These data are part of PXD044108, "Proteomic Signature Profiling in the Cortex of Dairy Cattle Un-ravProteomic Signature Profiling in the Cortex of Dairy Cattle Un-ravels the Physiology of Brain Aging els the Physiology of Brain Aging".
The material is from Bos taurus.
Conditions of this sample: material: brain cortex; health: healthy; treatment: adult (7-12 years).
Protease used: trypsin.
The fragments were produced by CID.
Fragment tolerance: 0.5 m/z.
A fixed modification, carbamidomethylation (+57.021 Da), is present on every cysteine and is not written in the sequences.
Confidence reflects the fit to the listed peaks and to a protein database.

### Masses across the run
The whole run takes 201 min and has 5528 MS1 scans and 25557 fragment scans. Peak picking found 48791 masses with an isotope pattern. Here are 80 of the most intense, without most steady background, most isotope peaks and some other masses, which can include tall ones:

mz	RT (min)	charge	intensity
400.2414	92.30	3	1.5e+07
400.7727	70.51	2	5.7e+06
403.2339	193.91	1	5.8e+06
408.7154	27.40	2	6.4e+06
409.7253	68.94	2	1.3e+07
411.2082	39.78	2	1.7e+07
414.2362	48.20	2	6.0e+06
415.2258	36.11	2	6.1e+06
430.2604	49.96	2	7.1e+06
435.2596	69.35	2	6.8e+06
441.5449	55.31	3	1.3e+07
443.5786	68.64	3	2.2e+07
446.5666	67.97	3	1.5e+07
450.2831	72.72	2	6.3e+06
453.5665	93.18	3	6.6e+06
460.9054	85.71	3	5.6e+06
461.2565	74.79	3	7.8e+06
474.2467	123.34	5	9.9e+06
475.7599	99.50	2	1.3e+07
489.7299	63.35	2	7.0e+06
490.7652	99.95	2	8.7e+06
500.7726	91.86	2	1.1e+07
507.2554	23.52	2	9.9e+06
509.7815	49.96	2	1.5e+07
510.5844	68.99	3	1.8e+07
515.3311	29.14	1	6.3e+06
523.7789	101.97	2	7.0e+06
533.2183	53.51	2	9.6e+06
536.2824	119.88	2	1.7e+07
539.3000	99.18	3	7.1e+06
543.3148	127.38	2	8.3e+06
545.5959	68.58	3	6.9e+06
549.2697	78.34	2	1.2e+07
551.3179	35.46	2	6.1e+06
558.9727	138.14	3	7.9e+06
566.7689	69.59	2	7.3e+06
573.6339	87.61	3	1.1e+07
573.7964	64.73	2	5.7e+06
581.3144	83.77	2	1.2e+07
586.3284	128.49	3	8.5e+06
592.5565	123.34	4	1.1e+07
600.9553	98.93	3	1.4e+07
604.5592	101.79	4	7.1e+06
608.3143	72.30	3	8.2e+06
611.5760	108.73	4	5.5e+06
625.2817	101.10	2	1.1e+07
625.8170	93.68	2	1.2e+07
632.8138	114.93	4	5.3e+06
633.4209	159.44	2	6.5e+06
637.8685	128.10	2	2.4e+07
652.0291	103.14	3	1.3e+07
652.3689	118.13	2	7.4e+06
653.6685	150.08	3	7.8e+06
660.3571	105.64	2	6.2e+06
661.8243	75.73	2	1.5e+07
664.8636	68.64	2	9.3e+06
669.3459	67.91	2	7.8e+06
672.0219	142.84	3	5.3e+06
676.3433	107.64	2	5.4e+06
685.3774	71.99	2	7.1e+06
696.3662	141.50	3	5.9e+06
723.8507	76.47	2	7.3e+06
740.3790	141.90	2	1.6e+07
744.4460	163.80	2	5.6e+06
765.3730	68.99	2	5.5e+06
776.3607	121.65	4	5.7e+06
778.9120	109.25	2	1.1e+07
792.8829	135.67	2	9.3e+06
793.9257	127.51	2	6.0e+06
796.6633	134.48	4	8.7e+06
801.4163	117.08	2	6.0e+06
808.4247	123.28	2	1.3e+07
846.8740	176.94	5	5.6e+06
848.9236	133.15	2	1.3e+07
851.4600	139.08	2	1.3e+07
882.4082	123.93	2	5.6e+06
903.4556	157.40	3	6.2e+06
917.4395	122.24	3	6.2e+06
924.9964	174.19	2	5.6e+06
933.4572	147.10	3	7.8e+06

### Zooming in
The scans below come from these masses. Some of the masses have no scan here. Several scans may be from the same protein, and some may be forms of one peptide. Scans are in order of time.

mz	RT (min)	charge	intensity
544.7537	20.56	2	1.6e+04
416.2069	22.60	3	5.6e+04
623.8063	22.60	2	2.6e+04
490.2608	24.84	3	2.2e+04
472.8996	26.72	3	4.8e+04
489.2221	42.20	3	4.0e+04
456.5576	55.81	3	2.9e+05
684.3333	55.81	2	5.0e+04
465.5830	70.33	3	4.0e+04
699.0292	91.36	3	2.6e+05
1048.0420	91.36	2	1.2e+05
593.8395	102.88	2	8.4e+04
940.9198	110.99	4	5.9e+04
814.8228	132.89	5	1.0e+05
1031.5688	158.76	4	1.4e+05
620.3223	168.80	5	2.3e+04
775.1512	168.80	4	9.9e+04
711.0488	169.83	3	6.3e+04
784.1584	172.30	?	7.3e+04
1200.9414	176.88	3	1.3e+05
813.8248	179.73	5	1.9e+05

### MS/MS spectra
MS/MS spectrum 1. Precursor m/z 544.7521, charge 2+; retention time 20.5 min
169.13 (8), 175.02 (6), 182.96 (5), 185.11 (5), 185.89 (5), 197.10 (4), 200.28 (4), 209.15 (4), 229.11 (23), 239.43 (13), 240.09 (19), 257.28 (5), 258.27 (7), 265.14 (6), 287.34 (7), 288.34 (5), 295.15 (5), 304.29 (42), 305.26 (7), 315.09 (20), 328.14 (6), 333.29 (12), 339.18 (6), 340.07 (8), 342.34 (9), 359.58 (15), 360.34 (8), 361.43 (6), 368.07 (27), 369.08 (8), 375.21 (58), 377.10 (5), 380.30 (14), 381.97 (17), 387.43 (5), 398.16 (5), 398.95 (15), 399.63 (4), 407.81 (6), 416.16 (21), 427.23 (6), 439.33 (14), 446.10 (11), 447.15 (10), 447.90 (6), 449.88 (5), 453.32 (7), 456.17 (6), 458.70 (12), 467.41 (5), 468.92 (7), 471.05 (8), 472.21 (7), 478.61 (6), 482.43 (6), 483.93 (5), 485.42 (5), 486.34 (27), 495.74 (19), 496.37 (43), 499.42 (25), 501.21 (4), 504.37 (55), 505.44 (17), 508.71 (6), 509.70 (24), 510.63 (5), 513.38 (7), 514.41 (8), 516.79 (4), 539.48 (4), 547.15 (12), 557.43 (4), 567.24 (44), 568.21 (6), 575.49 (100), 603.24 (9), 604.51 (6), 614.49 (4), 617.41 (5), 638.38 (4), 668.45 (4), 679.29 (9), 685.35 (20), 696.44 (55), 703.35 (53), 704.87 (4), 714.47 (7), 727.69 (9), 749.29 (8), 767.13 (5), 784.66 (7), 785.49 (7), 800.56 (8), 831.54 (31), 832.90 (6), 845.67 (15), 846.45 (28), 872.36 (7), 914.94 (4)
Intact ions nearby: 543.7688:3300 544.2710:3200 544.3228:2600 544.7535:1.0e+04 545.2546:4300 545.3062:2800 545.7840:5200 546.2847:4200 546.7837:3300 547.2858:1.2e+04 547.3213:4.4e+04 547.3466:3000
Hits: {"EQQQAEAER": "99%"}
Peak identities: y5 at 575.49, y3 at 375.21, y4 at 504.37, b6-H2O at 696.44, y6 at 703.35, b4-H2O at 496.37, y2 at 304.29, y7 at 831.54, y4-H2O or a4 at 486.34, y6-H2O at 685.35, b2-H2O at 240.09, y4 isotope at 505.44, b4 at 514.41, b6 at 714.47, b7 at 785.49, b2 at 258.27

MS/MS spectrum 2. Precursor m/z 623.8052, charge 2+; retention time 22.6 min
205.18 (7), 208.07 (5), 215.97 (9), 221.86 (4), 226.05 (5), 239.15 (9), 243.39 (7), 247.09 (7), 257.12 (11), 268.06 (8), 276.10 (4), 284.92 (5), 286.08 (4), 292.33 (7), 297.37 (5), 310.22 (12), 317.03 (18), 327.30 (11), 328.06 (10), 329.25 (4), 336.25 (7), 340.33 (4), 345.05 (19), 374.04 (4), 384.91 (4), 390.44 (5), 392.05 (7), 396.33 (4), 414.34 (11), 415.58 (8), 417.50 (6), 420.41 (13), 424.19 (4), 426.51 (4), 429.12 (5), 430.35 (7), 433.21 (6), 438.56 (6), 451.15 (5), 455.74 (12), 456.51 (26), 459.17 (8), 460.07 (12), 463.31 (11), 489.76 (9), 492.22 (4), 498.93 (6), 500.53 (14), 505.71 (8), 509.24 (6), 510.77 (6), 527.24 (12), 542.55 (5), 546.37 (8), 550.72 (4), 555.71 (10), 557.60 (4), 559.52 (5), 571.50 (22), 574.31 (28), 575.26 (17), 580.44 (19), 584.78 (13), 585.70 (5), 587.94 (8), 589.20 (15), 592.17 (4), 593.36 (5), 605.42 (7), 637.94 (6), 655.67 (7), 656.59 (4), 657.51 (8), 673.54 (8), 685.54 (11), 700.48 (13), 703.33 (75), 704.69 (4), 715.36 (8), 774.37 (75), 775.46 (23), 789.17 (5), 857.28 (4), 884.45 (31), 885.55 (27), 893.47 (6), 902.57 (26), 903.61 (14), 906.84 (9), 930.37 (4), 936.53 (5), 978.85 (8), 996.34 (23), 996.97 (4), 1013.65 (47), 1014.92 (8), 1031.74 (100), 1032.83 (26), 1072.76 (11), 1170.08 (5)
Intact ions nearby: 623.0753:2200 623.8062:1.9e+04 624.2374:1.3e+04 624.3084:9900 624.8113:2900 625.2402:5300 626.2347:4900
Hits: {"SKEQAEQEAAR": "99%"}
Peak identities: y9 at 1031.74, y6 at 703.33, y7 at 774.37, y5 at 574.31, y8 at 902.57, y9 isotope at 1032.83, y7 isotope at 775.46, y10++ at 580.44, b3 at 345.05, y3 or a3 at 317.03, y8 isotope at 903.61, b5-NH3 at 527.24, b3-H2O at 327.30, b2 at 215.97, y4-NH3 at 429.12, b8 at 930.37

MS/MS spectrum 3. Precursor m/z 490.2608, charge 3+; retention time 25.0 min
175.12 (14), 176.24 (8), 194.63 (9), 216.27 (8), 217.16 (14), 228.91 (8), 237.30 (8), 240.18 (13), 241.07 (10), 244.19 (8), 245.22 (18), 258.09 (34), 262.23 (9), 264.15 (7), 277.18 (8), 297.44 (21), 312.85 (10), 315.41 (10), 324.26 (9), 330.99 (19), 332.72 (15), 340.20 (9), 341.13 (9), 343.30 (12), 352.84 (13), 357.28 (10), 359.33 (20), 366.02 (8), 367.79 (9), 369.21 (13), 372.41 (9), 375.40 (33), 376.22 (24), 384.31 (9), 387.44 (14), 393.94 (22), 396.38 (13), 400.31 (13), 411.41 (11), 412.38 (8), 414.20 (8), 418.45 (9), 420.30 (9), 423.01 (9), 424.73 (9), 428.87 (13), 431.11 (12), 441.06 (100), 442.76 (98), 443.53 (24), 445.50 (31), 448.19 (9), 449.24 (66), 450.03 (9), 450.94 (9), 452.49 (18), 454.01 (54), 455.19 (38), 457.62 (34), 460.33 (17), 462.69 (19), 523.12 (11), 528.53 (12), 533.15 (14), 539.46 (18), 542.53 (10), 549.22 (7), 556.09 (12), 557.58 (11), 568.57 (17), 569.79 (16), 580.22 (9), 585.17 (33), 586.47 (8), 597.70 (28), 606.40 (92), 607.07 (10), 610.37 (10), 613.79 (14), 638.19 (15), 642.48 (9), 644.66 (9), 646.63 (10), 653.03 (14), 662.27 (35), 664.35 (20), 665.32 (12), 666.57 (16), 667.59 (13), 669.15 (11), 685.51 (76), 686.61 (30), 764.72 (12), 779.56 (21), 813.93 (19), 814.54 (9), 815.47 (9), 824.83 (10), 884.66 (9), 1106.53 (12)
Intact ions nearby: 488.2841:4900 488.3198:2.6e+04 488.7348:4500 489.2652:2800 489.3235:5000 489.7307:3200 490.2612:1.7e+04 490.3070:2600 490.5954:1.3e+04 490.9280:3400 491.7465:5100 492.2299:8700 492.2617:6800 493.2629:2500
Hits: {"KEPDDAKPKEPSK": "99%"}
Peak identities: b8++ at 441.06, y8++ at 442.76, y11++ at 606.40, y6 at 685.51, b12++ at 662.27, b2 at 258.09, b5 at 585.17, y6 isotope at 686.61, y3 at 330.99, y4 at 460.33, y6++ at 343.30, y2-H2O at 216.27

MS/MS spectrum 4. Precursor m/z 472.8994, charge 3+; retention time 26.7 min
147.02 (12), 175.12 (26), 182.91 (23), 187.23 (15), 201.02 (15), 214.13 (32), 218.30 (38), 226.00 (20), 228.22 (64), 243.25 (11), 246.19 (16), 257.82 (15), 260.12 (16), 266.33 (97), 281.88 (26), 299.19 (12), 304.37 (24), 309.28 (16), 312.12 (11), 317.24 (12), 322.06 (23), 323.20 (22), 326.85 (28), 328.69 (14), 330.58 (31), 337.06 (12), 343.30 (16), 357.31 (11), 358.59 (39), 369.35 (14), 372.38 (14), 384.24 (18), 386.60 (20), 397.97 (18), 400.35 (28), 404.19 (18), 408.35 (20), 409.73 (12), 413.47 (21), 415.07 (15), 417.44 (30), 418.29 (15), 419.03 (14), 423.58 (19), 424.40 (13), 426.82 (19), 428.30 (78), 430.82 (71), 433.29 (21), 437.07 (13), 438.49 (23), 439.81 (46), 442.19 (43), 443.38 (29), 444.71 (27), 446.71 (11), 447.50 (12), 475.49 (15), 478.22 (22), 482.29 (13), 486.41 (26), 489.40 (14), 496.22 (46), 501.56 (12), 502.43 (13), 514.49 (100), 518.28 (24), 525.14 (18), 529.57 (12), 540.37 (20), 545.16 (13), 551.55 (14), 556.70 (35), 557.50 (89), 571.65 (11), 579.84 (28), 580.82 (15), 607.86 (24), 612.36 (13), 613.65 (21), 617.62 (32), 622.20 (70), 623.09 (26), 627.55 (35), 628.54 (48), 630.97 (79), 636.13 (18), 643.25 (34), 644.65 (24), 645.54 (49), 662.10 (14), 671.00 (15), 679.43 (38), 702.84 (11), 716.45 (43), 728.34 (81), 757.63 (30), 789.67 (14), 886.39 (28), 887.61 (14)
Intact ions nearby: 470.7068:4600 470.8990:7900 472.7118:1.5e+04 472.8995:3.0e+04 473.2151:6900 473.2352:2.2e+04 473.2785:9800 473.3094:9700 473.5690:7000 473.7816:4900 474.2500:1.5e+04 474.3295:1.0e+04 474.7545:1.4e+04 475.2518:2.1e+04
Hits: {"RAAEEAEEARER": "99%"}
Peak identities: b5 or b10++ at 557.50, y11++ at 630.97, b4 at 428.30, y7++ at 430.82, b11++ at 622.20, b2 at 228.22, b6 at 628.54, b7 at 757.63, y1 at 175.12, y2 at 304.37, y6 at 789.67

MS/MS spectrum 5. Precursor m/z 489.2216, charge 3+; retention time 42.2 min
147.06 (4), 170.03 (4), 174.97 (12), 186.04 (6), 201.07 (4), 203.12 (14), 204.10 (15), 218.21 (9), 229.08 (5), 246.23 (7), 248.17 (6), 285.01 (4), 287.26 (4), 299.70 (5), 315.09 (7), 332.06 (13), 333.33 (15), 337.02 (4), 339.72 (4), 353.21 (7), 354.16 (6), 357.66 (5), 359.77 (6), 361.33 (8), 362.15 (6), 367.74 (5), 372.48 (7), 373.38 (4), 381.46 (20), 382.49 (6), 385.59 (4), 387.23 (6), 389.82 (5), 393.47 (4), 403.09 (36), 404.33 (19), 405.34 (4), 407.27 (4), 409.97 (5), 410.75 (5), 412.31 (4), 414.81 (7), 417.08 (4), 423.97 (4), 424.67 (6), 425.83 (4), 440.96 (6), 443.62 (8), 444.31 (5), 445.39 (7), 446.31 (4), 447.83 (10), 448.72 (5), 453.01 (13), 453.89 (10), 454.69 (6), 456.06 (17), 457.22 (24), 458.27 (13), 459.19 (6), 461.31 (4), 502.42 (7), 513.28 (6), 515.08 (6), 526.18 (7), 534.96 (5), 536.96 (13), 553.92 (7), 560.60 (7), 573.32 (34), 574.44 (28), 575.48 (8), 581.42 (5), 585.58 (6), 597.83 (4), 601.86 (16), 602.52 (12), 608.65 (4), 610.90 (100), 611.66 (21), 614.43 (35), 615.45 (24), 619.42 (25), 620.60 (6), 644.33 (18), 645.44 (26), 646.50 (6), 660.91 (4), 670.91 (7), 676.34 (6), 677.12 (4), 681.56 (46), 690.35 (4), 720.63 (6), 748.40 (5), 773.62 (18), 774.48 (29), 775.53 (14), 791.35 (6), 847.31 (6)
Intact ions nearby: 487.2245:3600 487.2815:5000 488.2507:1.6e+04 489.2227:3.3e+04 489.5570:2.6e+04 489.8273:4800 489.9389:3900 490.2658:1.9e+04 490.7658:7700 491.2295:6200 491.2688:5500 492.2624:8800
Hits: {"NMNKDDEEEITK": "99%"}
Peak identities: y10++ at 610.90, y5 at 619.42, a3 at 332.06, a2 at 218.21, y3 at 361.33, y5 isotope at 620.60, y2 at 248.17, b7 at 847.31, y6 at 748.40, y1 at 147.06

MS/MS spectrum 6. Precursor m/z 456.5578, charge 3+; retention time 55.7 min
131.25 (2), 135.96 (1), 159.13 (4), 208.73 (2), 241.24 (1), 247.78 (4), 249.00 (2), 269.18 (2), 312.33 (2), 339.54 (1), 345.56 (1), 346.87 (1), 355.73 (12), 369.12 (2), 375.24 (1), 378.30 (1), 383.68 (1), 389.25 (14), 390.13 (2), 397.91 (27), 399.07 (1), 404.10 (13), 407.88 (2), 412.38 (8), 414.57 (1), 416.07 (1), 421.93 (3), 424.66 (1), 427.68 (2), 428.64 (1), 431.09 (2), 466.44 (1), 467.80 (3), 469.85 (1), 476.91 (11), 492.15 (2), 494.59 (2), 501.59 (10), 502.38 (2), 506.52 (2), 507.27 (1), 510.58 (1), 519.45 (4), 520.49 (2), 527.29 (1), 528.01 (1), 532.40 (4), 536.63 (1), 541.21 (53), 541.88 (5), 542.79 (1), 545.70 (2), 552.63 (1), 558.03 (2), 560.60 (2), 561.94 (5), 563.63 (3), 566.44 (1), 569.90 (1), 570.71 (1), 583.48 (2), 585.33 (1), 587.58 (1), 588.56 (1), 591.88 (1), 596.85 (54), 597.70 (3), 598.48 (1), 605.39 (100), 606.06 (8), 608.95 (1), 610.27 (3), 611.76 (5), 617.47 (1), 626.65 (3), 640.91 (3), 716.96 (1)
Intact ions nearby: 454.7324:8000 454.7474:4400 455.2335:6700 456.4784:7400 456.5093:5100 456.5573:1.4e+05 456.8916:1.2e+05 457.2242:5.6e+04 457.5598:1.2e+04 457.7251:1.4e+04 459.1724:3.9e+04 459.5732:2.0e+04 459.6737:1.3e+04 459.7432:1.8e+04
Hits: {"SAQEEISEYRR": "99%"}
Peak identities: y9++ at 605.39, y8++ at 541.21, y9+++ at 404.10, y5++ at 355.73, y7++ at 476.91, y6++ at 412.38, b9++ at 519.45, b2 at 159.13, y3++ at 247.78, y10++ at 640.91

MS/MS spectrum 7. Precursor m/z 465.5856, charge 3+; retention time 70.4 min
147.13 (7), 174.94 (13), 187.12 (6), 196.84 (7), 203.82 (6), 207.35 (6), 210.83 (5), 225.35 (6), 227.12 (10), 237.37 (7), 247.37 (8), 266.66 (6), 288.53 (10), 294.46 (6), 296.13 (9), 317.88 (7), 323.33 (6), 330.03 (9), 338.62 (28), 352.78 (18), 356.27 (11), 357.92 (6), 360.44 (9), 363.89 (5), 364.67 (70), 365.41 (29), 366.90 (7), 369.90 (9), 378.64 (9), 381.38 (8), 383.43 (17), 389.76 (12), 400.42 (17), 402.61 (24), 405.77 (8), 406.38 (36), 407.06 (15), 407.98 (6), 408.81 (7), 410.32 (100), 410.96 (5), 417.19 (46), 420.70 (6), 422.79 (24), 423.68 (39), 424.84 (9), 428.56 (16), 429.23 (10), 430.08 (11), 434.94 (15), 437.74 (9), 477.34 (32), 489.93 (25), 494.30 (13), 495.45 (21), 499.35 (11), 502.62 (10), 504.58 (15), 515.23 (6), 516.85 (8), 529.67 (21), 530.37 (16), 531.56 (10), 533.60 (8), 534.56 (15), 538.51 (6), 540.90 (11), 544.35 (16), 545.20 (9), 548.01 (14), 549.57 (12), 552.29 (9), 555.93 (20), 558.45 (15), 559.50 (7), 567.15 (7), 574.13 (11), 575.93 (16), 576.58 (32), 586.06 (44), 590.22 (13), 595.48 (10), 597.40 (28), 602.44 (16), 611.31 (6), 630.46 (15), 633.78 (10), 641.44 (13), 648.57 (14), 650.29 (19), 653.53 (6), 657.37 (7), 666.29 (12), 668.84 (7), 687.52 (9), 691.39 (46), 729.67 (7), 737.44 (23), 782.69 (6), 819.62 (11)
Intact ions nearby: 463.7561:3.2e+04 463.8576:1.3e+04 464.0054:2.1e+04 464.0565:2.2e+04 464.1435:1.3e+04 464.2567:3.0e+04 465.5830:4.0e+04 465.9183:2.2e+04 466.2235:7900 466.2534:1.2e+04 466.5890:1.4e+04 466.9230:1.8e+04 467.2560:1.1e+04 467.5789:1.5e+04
Hits: {"SHRLPLDVACAR": "99%"}
Peak identities: b7++ at 410.32, y6 at 691.39, y10++ at 586.06, y3 at 406.38, y4 at 477.34, y5 at 576.58, b9++ at 495.45, b6++ at 352.78, y5-H2O at 558.45, b4 at 494.30, b7 at 819.62, b3 at 381.38, y5-H2O isotope at 559.50, b2 at 225.35, y3++ at 203.82

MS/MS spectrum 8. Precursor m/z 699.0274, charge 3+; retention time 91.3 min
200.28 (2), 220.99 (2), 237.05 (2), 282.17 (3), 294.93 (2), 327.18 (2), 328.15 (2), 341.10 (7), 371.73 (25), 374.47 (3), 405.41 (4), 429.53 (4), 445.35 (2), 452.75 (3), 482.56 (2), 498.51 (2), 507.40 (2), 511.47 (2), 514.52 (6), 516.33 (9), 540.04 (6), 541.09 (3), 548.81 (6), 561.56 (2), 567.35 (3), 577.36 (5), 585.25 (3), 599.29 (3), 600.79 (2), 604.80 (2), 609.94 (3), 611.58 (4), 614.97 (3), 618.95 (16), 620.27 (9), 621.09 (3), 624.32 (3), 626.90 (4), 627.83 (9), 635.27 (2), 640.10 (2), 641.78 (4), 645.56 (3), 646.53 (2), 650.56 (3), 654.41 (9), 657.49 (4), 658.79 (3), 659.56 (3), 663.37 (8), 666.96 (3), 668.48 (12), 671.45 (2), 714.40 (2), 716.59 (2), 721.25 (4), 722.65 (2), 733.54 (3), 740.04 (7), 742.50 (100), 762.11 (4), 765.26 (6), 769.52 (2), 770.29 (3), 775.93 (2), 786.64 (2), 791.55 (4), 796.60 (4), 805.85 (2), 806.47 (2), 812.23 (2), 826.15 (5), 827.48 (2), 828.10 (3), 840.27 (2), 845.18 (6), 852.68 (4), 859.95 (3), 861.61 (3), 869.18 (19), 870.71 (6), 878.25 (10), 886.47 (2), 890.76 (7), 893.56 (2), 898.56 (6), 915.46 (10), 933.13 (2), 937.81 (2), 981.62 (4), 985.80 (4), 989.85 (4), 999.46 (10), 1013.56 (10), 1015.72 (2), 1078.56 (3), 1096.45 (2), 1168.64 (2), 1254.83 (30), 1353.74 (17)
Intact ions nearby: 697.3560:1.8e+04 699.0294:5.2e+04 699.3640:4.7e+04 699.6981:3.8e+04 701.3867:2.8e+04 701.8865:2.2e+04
Hits: {"VGLAPETTETPTGVPEAAQAR": "99%"}
Peak identities: y7 at 742.50, b13 at 1254.83, y7++ at 371.73, y17-H2O++ at 869.18, b14 at 1353.74, b13-H2O++ at 618.95, b7 at 668.48, y10 or b10 at 999.46, y17++ at 878.25, b13++ at 627.83, y5 at 516.33, b6 at 567.35, b18++ at 861.61, b8 at 769.52, y4 at 445.35

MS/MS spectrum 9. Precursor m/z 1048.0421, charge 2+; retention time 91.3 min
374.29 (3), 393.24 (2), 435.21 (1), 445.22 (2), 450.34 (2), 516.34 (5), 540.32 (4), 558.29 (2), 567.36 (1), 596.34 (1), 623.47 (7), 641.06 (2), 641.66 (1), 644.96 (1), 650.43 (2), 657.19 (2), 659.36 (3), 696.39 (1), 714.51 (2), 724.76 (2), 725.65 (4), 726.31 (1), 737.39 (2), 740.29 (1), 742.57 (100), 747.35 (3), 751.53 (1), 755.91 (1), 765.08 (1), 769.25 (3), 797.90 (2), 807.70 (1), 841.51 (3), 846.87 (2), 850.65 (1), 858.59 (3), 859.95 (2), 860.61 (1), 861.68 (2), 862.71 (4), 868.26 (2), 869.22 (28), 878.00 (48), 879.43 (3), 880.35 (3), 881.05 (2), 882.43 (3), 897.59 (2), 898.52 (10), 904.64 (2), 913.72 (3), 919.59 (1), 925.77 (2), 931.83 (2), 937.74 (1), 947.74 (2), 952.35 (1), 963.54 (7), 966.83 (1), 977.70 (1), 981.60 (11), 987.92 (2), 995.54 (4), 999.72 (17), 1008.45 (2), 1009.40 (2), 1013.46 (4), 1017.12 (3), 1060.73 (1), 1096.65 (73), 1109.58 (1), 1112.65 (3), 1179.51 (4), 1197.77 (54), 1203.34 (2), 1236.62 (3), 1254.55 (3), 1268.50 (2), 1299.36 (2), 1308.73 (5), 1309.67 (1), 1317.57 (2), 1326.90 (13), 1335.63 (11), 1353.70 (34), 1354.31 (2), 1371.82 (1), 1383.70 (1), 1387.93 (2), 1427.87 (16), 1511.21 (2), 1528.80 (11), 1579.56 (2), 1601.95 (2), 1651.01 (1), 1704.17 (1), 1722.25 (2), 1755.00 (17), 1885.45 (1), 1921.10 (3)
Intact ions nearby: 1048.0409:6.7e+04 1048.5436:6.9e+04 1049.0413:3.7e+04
Same neutral mass as scan 8, in a different charge state and at about the same time. Recurring here: scan 8's b14, y4, y5, y7 and y17++.
Hits: {"VGLAPETTETPTGVPEAAQAR": "99%"}
Peak identities: y7 at 742.57, y11 or b11 at 1096.65, y12 at 1197.77, y17++ at 878.00, b14 at 1353.70, y17-H2O++ at 869.22, y17 at 1755.00, y10 or b10 at 999.72, y14 at 1427.87, y13 at 1326.90, b14-H2O at 1335.63, y15 at 1528.80, b10-H2O or y10-H2O at 981.60, y9 or b9 at 898.52, y5 at 516.34, y13-H2O at 1308.73, y3 at 374.29, y8 at 841.51, y18++ at 913.72, b13-H2O at 1236.62, b7-H2O at 650.43, y4 at 445.22

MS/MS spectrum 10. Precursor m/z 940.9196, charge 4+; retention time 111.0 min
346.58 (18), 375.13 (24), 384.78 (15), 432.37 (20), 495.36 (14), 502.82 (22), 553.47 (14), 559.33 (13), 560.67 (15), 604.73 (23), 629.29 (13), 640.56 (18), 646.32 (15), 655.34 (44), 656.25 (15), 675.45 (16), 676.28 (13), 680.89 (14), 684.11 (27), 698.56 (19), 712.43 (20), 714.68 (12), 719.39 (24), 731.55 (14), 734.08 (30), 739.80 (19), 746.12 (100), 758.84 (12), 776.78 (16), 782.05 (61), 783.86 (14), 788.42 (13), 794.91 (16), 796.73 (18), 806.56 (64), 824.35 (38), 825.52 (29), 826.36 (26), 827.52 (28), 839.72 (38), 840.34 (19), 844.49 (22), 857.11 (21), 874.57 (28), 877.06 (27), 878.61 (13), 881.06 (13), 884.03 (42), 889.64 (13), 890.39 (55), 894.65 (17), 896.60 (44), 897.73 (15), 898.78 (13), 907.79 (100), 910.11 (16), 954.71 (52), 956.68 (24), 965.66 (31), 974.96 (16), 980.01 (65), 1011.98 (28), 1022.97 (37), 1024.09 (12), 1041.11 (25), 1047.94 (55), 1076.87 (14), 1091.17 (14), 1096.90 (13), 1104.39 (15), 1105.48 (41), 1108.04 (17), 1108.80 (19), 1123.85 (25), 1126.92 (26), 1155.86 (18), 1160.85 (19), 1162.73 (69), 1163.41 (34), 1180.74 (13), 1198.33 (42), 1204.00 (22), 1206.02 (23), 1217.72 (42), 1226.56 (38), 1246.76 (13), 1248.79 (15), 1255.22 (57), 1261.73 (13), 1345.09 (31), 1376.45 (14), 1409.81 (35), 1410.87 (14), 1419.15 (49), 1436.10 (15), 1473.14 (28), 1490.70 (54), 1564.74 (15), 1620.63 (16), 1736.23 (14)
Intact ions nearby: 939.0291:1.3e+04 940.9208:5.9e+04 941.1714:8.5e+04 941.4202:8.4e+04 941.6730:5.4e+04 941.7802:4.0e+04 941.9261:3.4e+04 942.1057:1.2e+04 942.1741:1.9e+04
Hits: {"ASAGHTVSITPDDGGADDWETDPDFVNDVSEKEQR": "99%"}
Peak identities: y19++ at 1162.73, y26+++ at 980.01, y13++ at 782.05, y22++ at 1255.22, y17++ at 1047.94, y16++ at 954.71, b14++ at 655.34, y20++ at 1198.33, y18++ at 1105.48, y14++ at 839.72, y21++ at 1226.56, b9 at 824.35, b15++ at 684.11, b16++ at 719.39, b24++ at 1206.02, y3 at 432.37, b17++ at 776.78, y9 at 1104.39, b22-H2O++ at 1091.17

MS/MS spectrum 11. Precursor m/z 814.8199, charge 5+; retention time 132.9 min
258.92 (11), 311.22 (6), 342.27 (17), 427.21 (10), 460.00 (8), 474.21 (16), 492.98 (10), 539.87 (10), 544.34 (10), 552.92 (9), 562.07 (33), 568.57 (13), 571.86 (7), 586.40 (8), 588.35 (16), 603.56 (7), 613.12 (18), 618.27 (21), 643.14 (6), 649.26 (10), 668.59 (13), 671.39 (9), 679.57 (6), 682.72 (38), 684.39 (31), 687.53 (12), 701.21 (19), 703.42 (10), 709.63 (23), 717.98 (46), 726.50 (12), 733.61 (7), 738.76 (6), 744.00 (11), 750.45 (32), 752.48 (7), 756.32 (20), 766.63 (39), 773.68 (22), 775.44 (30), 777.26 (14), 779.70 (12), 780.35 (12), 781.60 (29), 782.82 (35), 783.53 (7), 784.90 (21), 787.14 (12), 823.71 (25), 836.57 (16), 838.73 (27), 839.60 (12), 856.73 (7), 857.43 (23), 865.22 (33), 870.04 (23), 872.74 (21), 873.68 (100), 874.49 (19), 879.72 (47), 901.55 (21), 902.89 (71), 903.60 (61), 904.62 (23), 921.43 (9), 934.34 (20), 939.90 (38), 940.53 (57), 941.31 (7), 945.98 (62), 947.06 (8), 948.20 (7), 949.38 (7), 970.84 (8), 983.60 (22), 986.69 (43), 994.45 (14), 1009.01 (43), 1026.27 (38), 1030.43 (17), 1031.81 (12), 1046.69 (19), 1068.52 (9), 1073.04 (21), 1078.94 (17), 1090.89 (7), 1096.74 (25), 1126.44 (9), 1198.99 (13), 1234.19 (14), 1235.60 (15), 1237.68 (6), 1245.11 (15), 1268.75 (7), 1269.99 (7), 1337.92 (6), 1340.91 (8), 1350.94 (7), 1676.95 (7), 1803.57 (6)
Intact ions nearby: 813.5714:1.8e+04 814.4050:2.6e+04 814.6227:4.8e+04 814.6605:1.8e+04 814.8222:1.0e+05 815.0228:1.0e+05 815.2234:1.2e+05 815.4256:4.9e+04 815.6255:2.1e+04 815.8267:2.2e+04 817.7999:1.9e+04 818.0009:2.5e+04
Hits: {"KLHDEEIQELQAQ[Deamidated]IQEQHVQIDMDVSKPDLTAALR": "20%", "KLHDEEIQELQ[Deamidated]AQIQEQHVQIDMDVSKPDLTAALR": "15%", "KLHDEEIQELQAQIQ[Deamidated]EQHVQIDMDVSKPDLTAALR": "15%", "KLHDEEIQELQAQIQEQHVQIDMDVSKPDLTAALR[Deamidated]": "10%"}
The site of the modification is ambiguous.
Peak identities for the leading candidate: b15++ at 902.89, y25+++ at 945.98, y23+++ at 879.72, b12++ at 717.98, y14++ or b19+++ at 766.63, b11++ at 682.72, b13++ at 782.82, b9++ at 562.07, b7 at 865.22, y26+++ at 983.60, b10++ at 618.27, y20+++ at 756.32, y3-NH3 at 342.27, y22+++ at 836.57, b10 at 1235.60, b17++ at 1031.81, y9++ at 492.98, b6 at 752.48, y8 at 856.73, b21++ at 1269.99, y12-NH3 at 1268.75, b14 at 1676.95

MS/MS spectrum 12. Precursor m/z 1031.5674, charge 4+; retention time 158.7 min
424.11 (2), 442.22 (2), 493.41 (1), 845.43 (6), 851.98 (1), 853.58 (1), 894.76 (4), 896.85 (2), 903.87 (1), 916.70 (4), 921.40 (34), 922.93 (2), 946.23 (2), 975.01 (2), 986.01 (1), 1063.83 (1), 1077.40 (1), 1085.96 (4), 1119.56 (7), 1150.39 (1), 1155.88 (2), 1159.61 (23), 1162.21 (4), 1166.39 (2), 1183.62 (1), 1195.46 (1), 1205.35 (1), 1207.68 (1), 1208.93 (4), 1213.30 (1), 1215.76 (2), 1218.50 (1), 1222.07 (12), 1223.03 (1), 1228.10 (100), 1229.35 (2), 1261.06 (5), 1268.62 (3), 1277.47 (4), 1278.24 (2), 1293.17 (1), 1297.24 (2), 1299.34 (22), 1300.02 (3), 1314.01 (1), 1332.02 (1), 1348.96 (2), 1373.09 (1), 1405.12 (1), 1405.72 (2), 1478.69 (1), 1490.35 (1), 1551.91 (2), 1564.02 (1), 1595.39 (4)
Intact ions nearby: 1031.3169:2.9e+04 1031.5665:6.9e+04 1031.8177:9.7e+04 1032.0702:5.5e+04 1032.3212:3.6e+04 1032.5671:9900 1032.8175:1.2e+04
Hits: {"QVDVPTQTGAFGILAAHVPTLQVLRPGLVVVHAEDGTTSK with an M+1 precursor": "35%", "QVDVPTQTGAFGILAAHVPTLQ[Deamidated]VLRPGLVVVHAEDGTTSK": "25%", "QVDVPTQTGAFGILAAHVPTLQVLR[Deamidated]PGLVVVHAEDGTTSK": "10%"}
Peak identities for the leading candidate: y36+++ at 1228.10, y22++ at 1159.61, y38+++ at 1299.34, y36-H2O+++ or y36-NH3+++ at 1222.07, y37+++ at 1261.06, y24++ at 1277.47, y23++ at 1208.93, b4-H2O at 424.11

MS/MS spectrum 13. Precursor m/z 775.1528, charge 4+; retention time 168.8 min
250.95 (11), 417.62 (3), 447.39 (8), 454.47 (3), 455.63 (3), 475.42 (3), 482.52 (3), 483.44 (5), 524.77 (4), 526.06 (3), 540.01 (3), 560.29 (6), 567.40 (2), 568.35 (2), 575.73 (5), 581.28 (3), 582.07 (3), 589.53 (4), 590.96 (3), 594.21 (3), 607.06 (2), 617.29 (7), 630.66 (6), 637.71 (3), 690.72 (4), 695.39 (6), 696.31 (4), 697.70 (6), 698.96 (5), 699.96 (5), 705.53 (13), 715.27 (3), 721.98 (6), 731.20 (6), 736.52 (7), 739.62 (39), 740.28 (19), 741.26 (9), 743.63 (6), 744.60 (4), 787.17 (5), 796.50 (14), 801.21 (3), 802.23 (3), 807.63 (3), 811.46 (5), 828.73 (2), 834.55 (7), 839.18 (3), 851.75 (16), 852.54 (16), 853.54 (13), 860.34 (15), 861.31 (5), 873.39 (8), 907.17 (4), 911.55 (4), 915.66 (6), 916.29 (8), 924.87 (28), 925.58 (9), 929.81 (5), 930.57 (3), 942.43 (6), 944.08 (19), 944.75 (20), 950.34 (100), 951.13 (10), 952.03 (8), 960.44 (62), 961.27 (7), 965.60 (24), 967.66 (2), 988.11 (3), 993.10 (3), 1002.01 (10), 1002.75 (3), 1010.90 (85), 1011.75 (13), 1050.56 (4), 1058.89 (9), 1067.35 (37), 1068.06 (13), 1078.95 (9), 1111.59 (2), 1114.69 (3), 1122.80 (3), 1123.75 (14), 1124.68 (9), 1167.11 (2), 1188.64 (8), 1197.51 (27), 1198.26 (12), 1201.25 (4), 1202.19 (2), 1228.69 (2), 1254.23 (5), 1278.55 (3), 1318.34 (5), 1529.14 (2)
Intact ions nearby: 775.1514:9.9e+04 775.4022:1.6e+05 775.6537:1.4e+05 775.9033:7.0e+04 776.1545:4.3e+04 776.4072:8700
Hits: {"HIPDEIFLLTAEQIAQEVSEHHLSQGR": "99%"}
Peak identities: y18++ at 1010.90, y17++ at 960.44, y13++ at 739.62, y19++ at 1067.35, y16++ at 924.87, y21++ at 1197.51, b8 at 965.60, y15++ at 860.34, y20++ or b20-H2O++ at 1123.75, b6 at 705.53, b19++ at 1068.06, y4 at 447.39, y5 at 560.29, y23++ at 1318.34, b21++ at 1201.25, y9 at 1050.56, y11 at 1278.55

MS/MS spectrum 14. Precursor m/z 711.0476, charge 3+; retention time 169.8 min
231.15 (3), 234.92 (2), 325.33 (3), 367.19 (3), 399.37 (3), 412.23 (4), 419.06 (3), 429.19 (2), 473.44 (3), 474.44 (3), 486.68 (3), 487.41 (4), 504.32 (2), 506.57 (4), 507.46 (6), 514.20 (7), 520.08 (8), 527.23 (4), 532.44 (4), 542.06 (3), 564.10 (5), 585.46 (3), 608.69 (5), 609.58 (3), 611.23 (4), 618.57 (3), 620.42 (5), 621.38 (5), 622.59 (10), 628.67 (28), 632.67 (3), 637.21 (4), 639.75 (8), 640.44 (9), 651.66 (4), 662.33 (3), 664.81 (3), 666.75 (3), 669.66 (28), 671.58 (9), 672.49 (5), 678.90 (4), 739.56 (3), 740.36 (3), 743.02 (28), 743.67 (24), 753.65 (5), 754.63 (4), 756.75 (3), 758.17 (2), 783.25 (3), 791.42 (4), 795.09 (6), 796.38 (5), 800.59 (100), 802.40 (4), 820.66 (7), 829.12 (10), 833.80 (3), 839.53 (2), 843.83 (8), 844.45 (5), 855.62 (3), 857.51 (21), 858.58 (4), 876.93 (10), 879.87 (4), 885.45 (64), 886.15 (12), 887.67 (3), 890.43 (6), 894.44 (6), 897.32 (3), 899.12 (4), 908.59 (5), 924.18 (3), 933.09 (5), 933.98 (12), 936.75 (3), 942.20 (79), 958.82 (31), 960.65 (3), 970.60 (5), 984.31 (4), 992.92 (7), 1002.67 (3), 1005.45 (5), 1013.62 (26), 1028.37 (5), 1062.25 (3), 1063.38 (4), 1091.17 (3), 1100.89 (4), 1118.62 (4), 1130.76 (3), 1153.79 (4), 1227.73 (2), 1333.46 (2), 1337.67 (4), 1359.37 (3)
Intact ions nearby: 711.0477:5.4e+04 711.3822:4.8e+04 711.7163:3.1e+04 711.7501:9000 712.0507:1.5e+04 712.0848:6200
Hits: {"FTLGLDFPNLPYLIDGAHK": "99%"}
Peak identities: y14++ at 800.59, y17++ at 942.20, y16++ at 885.45, y13++ at 743.02, y12++ at 669.66, y17+++ at 628.67, y9 at 1013.62, y16-NH3++ or y16-H2O++ at 876.93, y6 at 640.44, b9 at 1005.45, b10 at 1118.62, y4 at 412.23, b5 at 532.44, y12 at 1337.67, y5 at 527.23, b2-H2O at 231.15

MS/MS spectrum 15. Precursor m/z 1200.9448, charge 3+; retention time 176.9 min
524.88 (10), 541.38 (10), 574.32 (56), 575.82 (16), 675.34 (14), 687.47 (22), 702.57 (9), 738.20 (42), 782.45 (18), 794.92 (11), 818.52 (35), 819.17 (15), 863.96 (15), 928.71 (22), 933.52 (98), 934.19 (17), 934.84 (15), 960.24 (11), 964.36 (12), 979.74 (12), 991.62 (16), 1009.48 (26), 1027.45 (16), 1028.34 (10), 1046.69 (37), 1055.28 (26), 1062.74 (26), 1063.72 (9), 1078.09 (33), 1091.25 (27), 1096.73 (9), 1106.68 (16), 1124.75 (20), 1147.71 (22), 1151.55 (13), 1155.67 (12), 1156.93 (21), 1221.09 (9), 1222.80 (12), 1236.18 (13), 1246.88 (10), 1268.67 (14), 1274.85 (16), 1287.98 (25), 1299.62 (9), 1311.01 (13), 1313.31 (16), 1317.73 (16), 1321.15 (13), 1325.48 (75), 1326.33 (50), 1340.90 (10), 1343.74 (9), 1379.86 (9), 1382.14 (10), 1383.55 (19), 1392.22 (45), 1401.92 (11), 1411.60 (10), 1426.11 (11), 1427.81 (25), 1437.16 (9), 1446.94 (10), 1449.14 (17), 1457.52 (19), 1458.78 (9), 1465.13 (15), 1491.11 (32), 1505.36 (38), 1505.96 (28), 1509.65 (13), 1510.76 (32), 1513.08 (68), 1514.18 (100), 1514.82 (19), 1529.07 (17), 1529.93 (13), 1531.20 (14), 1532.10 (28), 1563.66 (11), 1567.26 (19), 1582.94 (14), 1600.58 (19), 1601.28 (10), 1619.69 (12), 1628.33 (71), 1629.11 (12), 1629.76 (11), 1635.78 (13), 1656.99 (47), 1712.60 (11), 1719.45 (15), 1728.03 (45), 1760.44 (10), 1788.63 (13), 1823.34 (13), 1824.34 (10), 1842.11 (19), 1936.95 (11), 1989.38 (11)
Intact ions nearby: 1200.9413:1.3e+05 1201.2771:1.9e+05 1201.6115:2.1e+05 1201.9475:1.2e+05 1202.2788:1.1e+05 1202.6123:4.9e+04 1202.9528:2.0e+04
Hits: {"YFVSSGSVTVNADSSVQLLAEEAVTLDMLDLGAAK": "90%"}
Peak identities: b29++ at 1514.18, y9 at 933.52, b31++ at 1628.33, y6 at 574.32, b32++ at 1656.99, b34++ at 1728.03, b27++ at 1392.22, b29-H2O++ at 1505.36, y10 at 1046.69, y8 at 818.52, b21++ at 1078.09, b10-H2O at 1009.48, y25++ at 1287.98, y7 at 687.47, y11 at 1147.71, b18 at 1842.11, y13 at 1317.73, b10 at 1027.45, y34++ at 1719.45, y30++ at 1509.65, y12 at 1246.88, y14 at 1446.94, b10 isotope at 1028.34, y28++ at 1437.16

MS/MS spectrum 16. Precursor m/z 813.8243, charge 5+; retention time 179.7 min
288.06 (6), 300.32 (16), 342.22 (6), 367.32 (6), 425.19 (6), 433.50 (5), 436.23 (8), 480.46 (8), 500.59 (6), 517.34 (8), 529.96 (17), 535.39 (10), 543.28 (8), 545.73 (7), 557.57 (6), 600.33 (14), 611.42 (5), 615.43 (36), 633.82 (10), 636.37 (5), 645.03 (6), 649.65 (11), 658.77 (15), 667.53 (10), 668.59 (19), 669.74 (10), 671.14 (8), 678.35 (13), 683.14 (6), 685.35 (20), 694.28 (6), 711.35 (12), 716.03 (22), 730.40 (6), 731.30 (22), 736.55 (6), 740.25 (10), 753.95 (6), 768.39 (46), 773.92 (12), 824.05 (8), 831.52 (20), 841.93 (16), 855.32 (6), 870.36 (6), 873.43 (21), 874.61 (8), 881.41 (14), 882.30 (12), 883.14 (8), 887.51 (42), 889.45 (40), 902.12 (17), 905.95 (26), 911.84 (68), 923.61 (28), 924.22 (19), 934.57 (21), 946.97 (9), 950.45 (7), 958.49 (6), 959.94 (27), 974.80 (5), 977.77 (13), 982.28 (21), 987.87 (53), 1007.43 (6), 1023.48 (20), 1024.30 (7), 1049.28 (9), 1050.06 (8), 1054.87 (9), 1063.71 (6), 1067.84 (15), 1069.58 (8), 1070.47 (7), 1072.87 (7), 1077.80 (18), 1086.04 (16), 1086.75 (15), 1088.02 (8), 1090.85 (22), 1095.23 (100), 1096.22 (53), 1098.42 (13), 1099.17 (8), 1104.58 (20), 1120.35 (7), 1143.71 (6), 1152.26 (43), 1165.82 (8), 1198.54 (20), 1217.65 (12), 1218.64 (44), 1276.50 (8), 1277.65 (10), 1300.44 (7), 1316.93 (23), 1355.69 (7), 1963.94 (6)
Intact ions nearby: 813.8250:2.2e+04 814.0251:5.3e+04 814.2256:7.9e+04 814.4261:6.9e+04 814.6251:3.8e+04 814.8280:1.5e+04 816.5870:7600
Hits: unknown

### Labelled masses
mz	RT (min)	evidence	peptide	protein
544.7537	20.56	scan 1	EQQQAEAER	PLEC
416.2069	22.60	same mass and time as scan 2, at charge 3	SKEQAEQEAAR	PLEC
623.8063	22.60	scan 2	SKEQAEQEAAR	PLEC
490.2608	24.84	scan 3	KEPDDAKPKEPSK	NEFH
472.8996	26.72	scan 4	RAAEEAEEARER	PLEC
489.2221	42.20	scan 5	NMNKDDEEEITK	TNC
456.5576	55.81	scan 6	SAQEEISEYRR	NEFH
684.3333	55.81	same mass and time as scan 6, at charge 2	SAQEEISEYRR	NEFH
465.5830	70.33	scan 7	SHRLPLDVACAR	PLEC
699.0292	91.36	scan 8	VGLAPETTETPTGVPEAAQAR	PRRT2
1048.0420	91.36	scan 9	VGLAPETTETPTGVPEAAQAR	PRRT2
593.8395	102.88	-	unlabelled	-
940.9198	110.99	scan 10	ASAGHTVSITPDDGGADDWETDPDFVNDVSEKEQR	CTTN
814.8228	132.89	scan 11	KLHDEEIQELQAQ[Deamidated]IQEQHVQIDMDVSKPDLTAALR (only a guess)	VIM, if the peptide is right
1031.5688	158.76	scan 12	QVDVPTQTGAFGILAAHVPTLQVLRPGLVVVHAEDGTTSK with an M+1 precursor (only a guess)	ATP5F1D, if the peptide is right
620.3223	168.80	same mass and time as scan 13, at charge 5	HIPDEIFLLTAEQIAQEVSEHHLSQGR	ME3
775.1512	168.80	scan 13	HIPDEIFLLTAEQIAQEVSEHHLSQGR	ME3
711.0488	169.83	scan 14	FTLGLDFPNLPYLIDGAHK	a variant or close relative of GSTM1
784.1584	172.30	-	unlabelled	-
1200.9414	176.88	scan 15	YFVSSGSVTVNADSSVQLLAEEAVTLDMLDLGAAK	ATP5F1D
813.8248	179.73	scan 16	unlabelled	-

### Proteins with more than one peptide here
- Scans 1, 2, 4 and 7: 4 peptides of Plectin (PLEC, A0A3Q1MRS3). These scans cover residues 1781-1789, 2128-2138, 2255-2266 and 3314-3325 of its 4712 residues.
- Scans 3 and 6: 2 peptides of Neurofilament heavy polypeptide (NEFH, A0AAA9TL86). These scans cover residues 306-316 and 975-987 of its 1069 residues.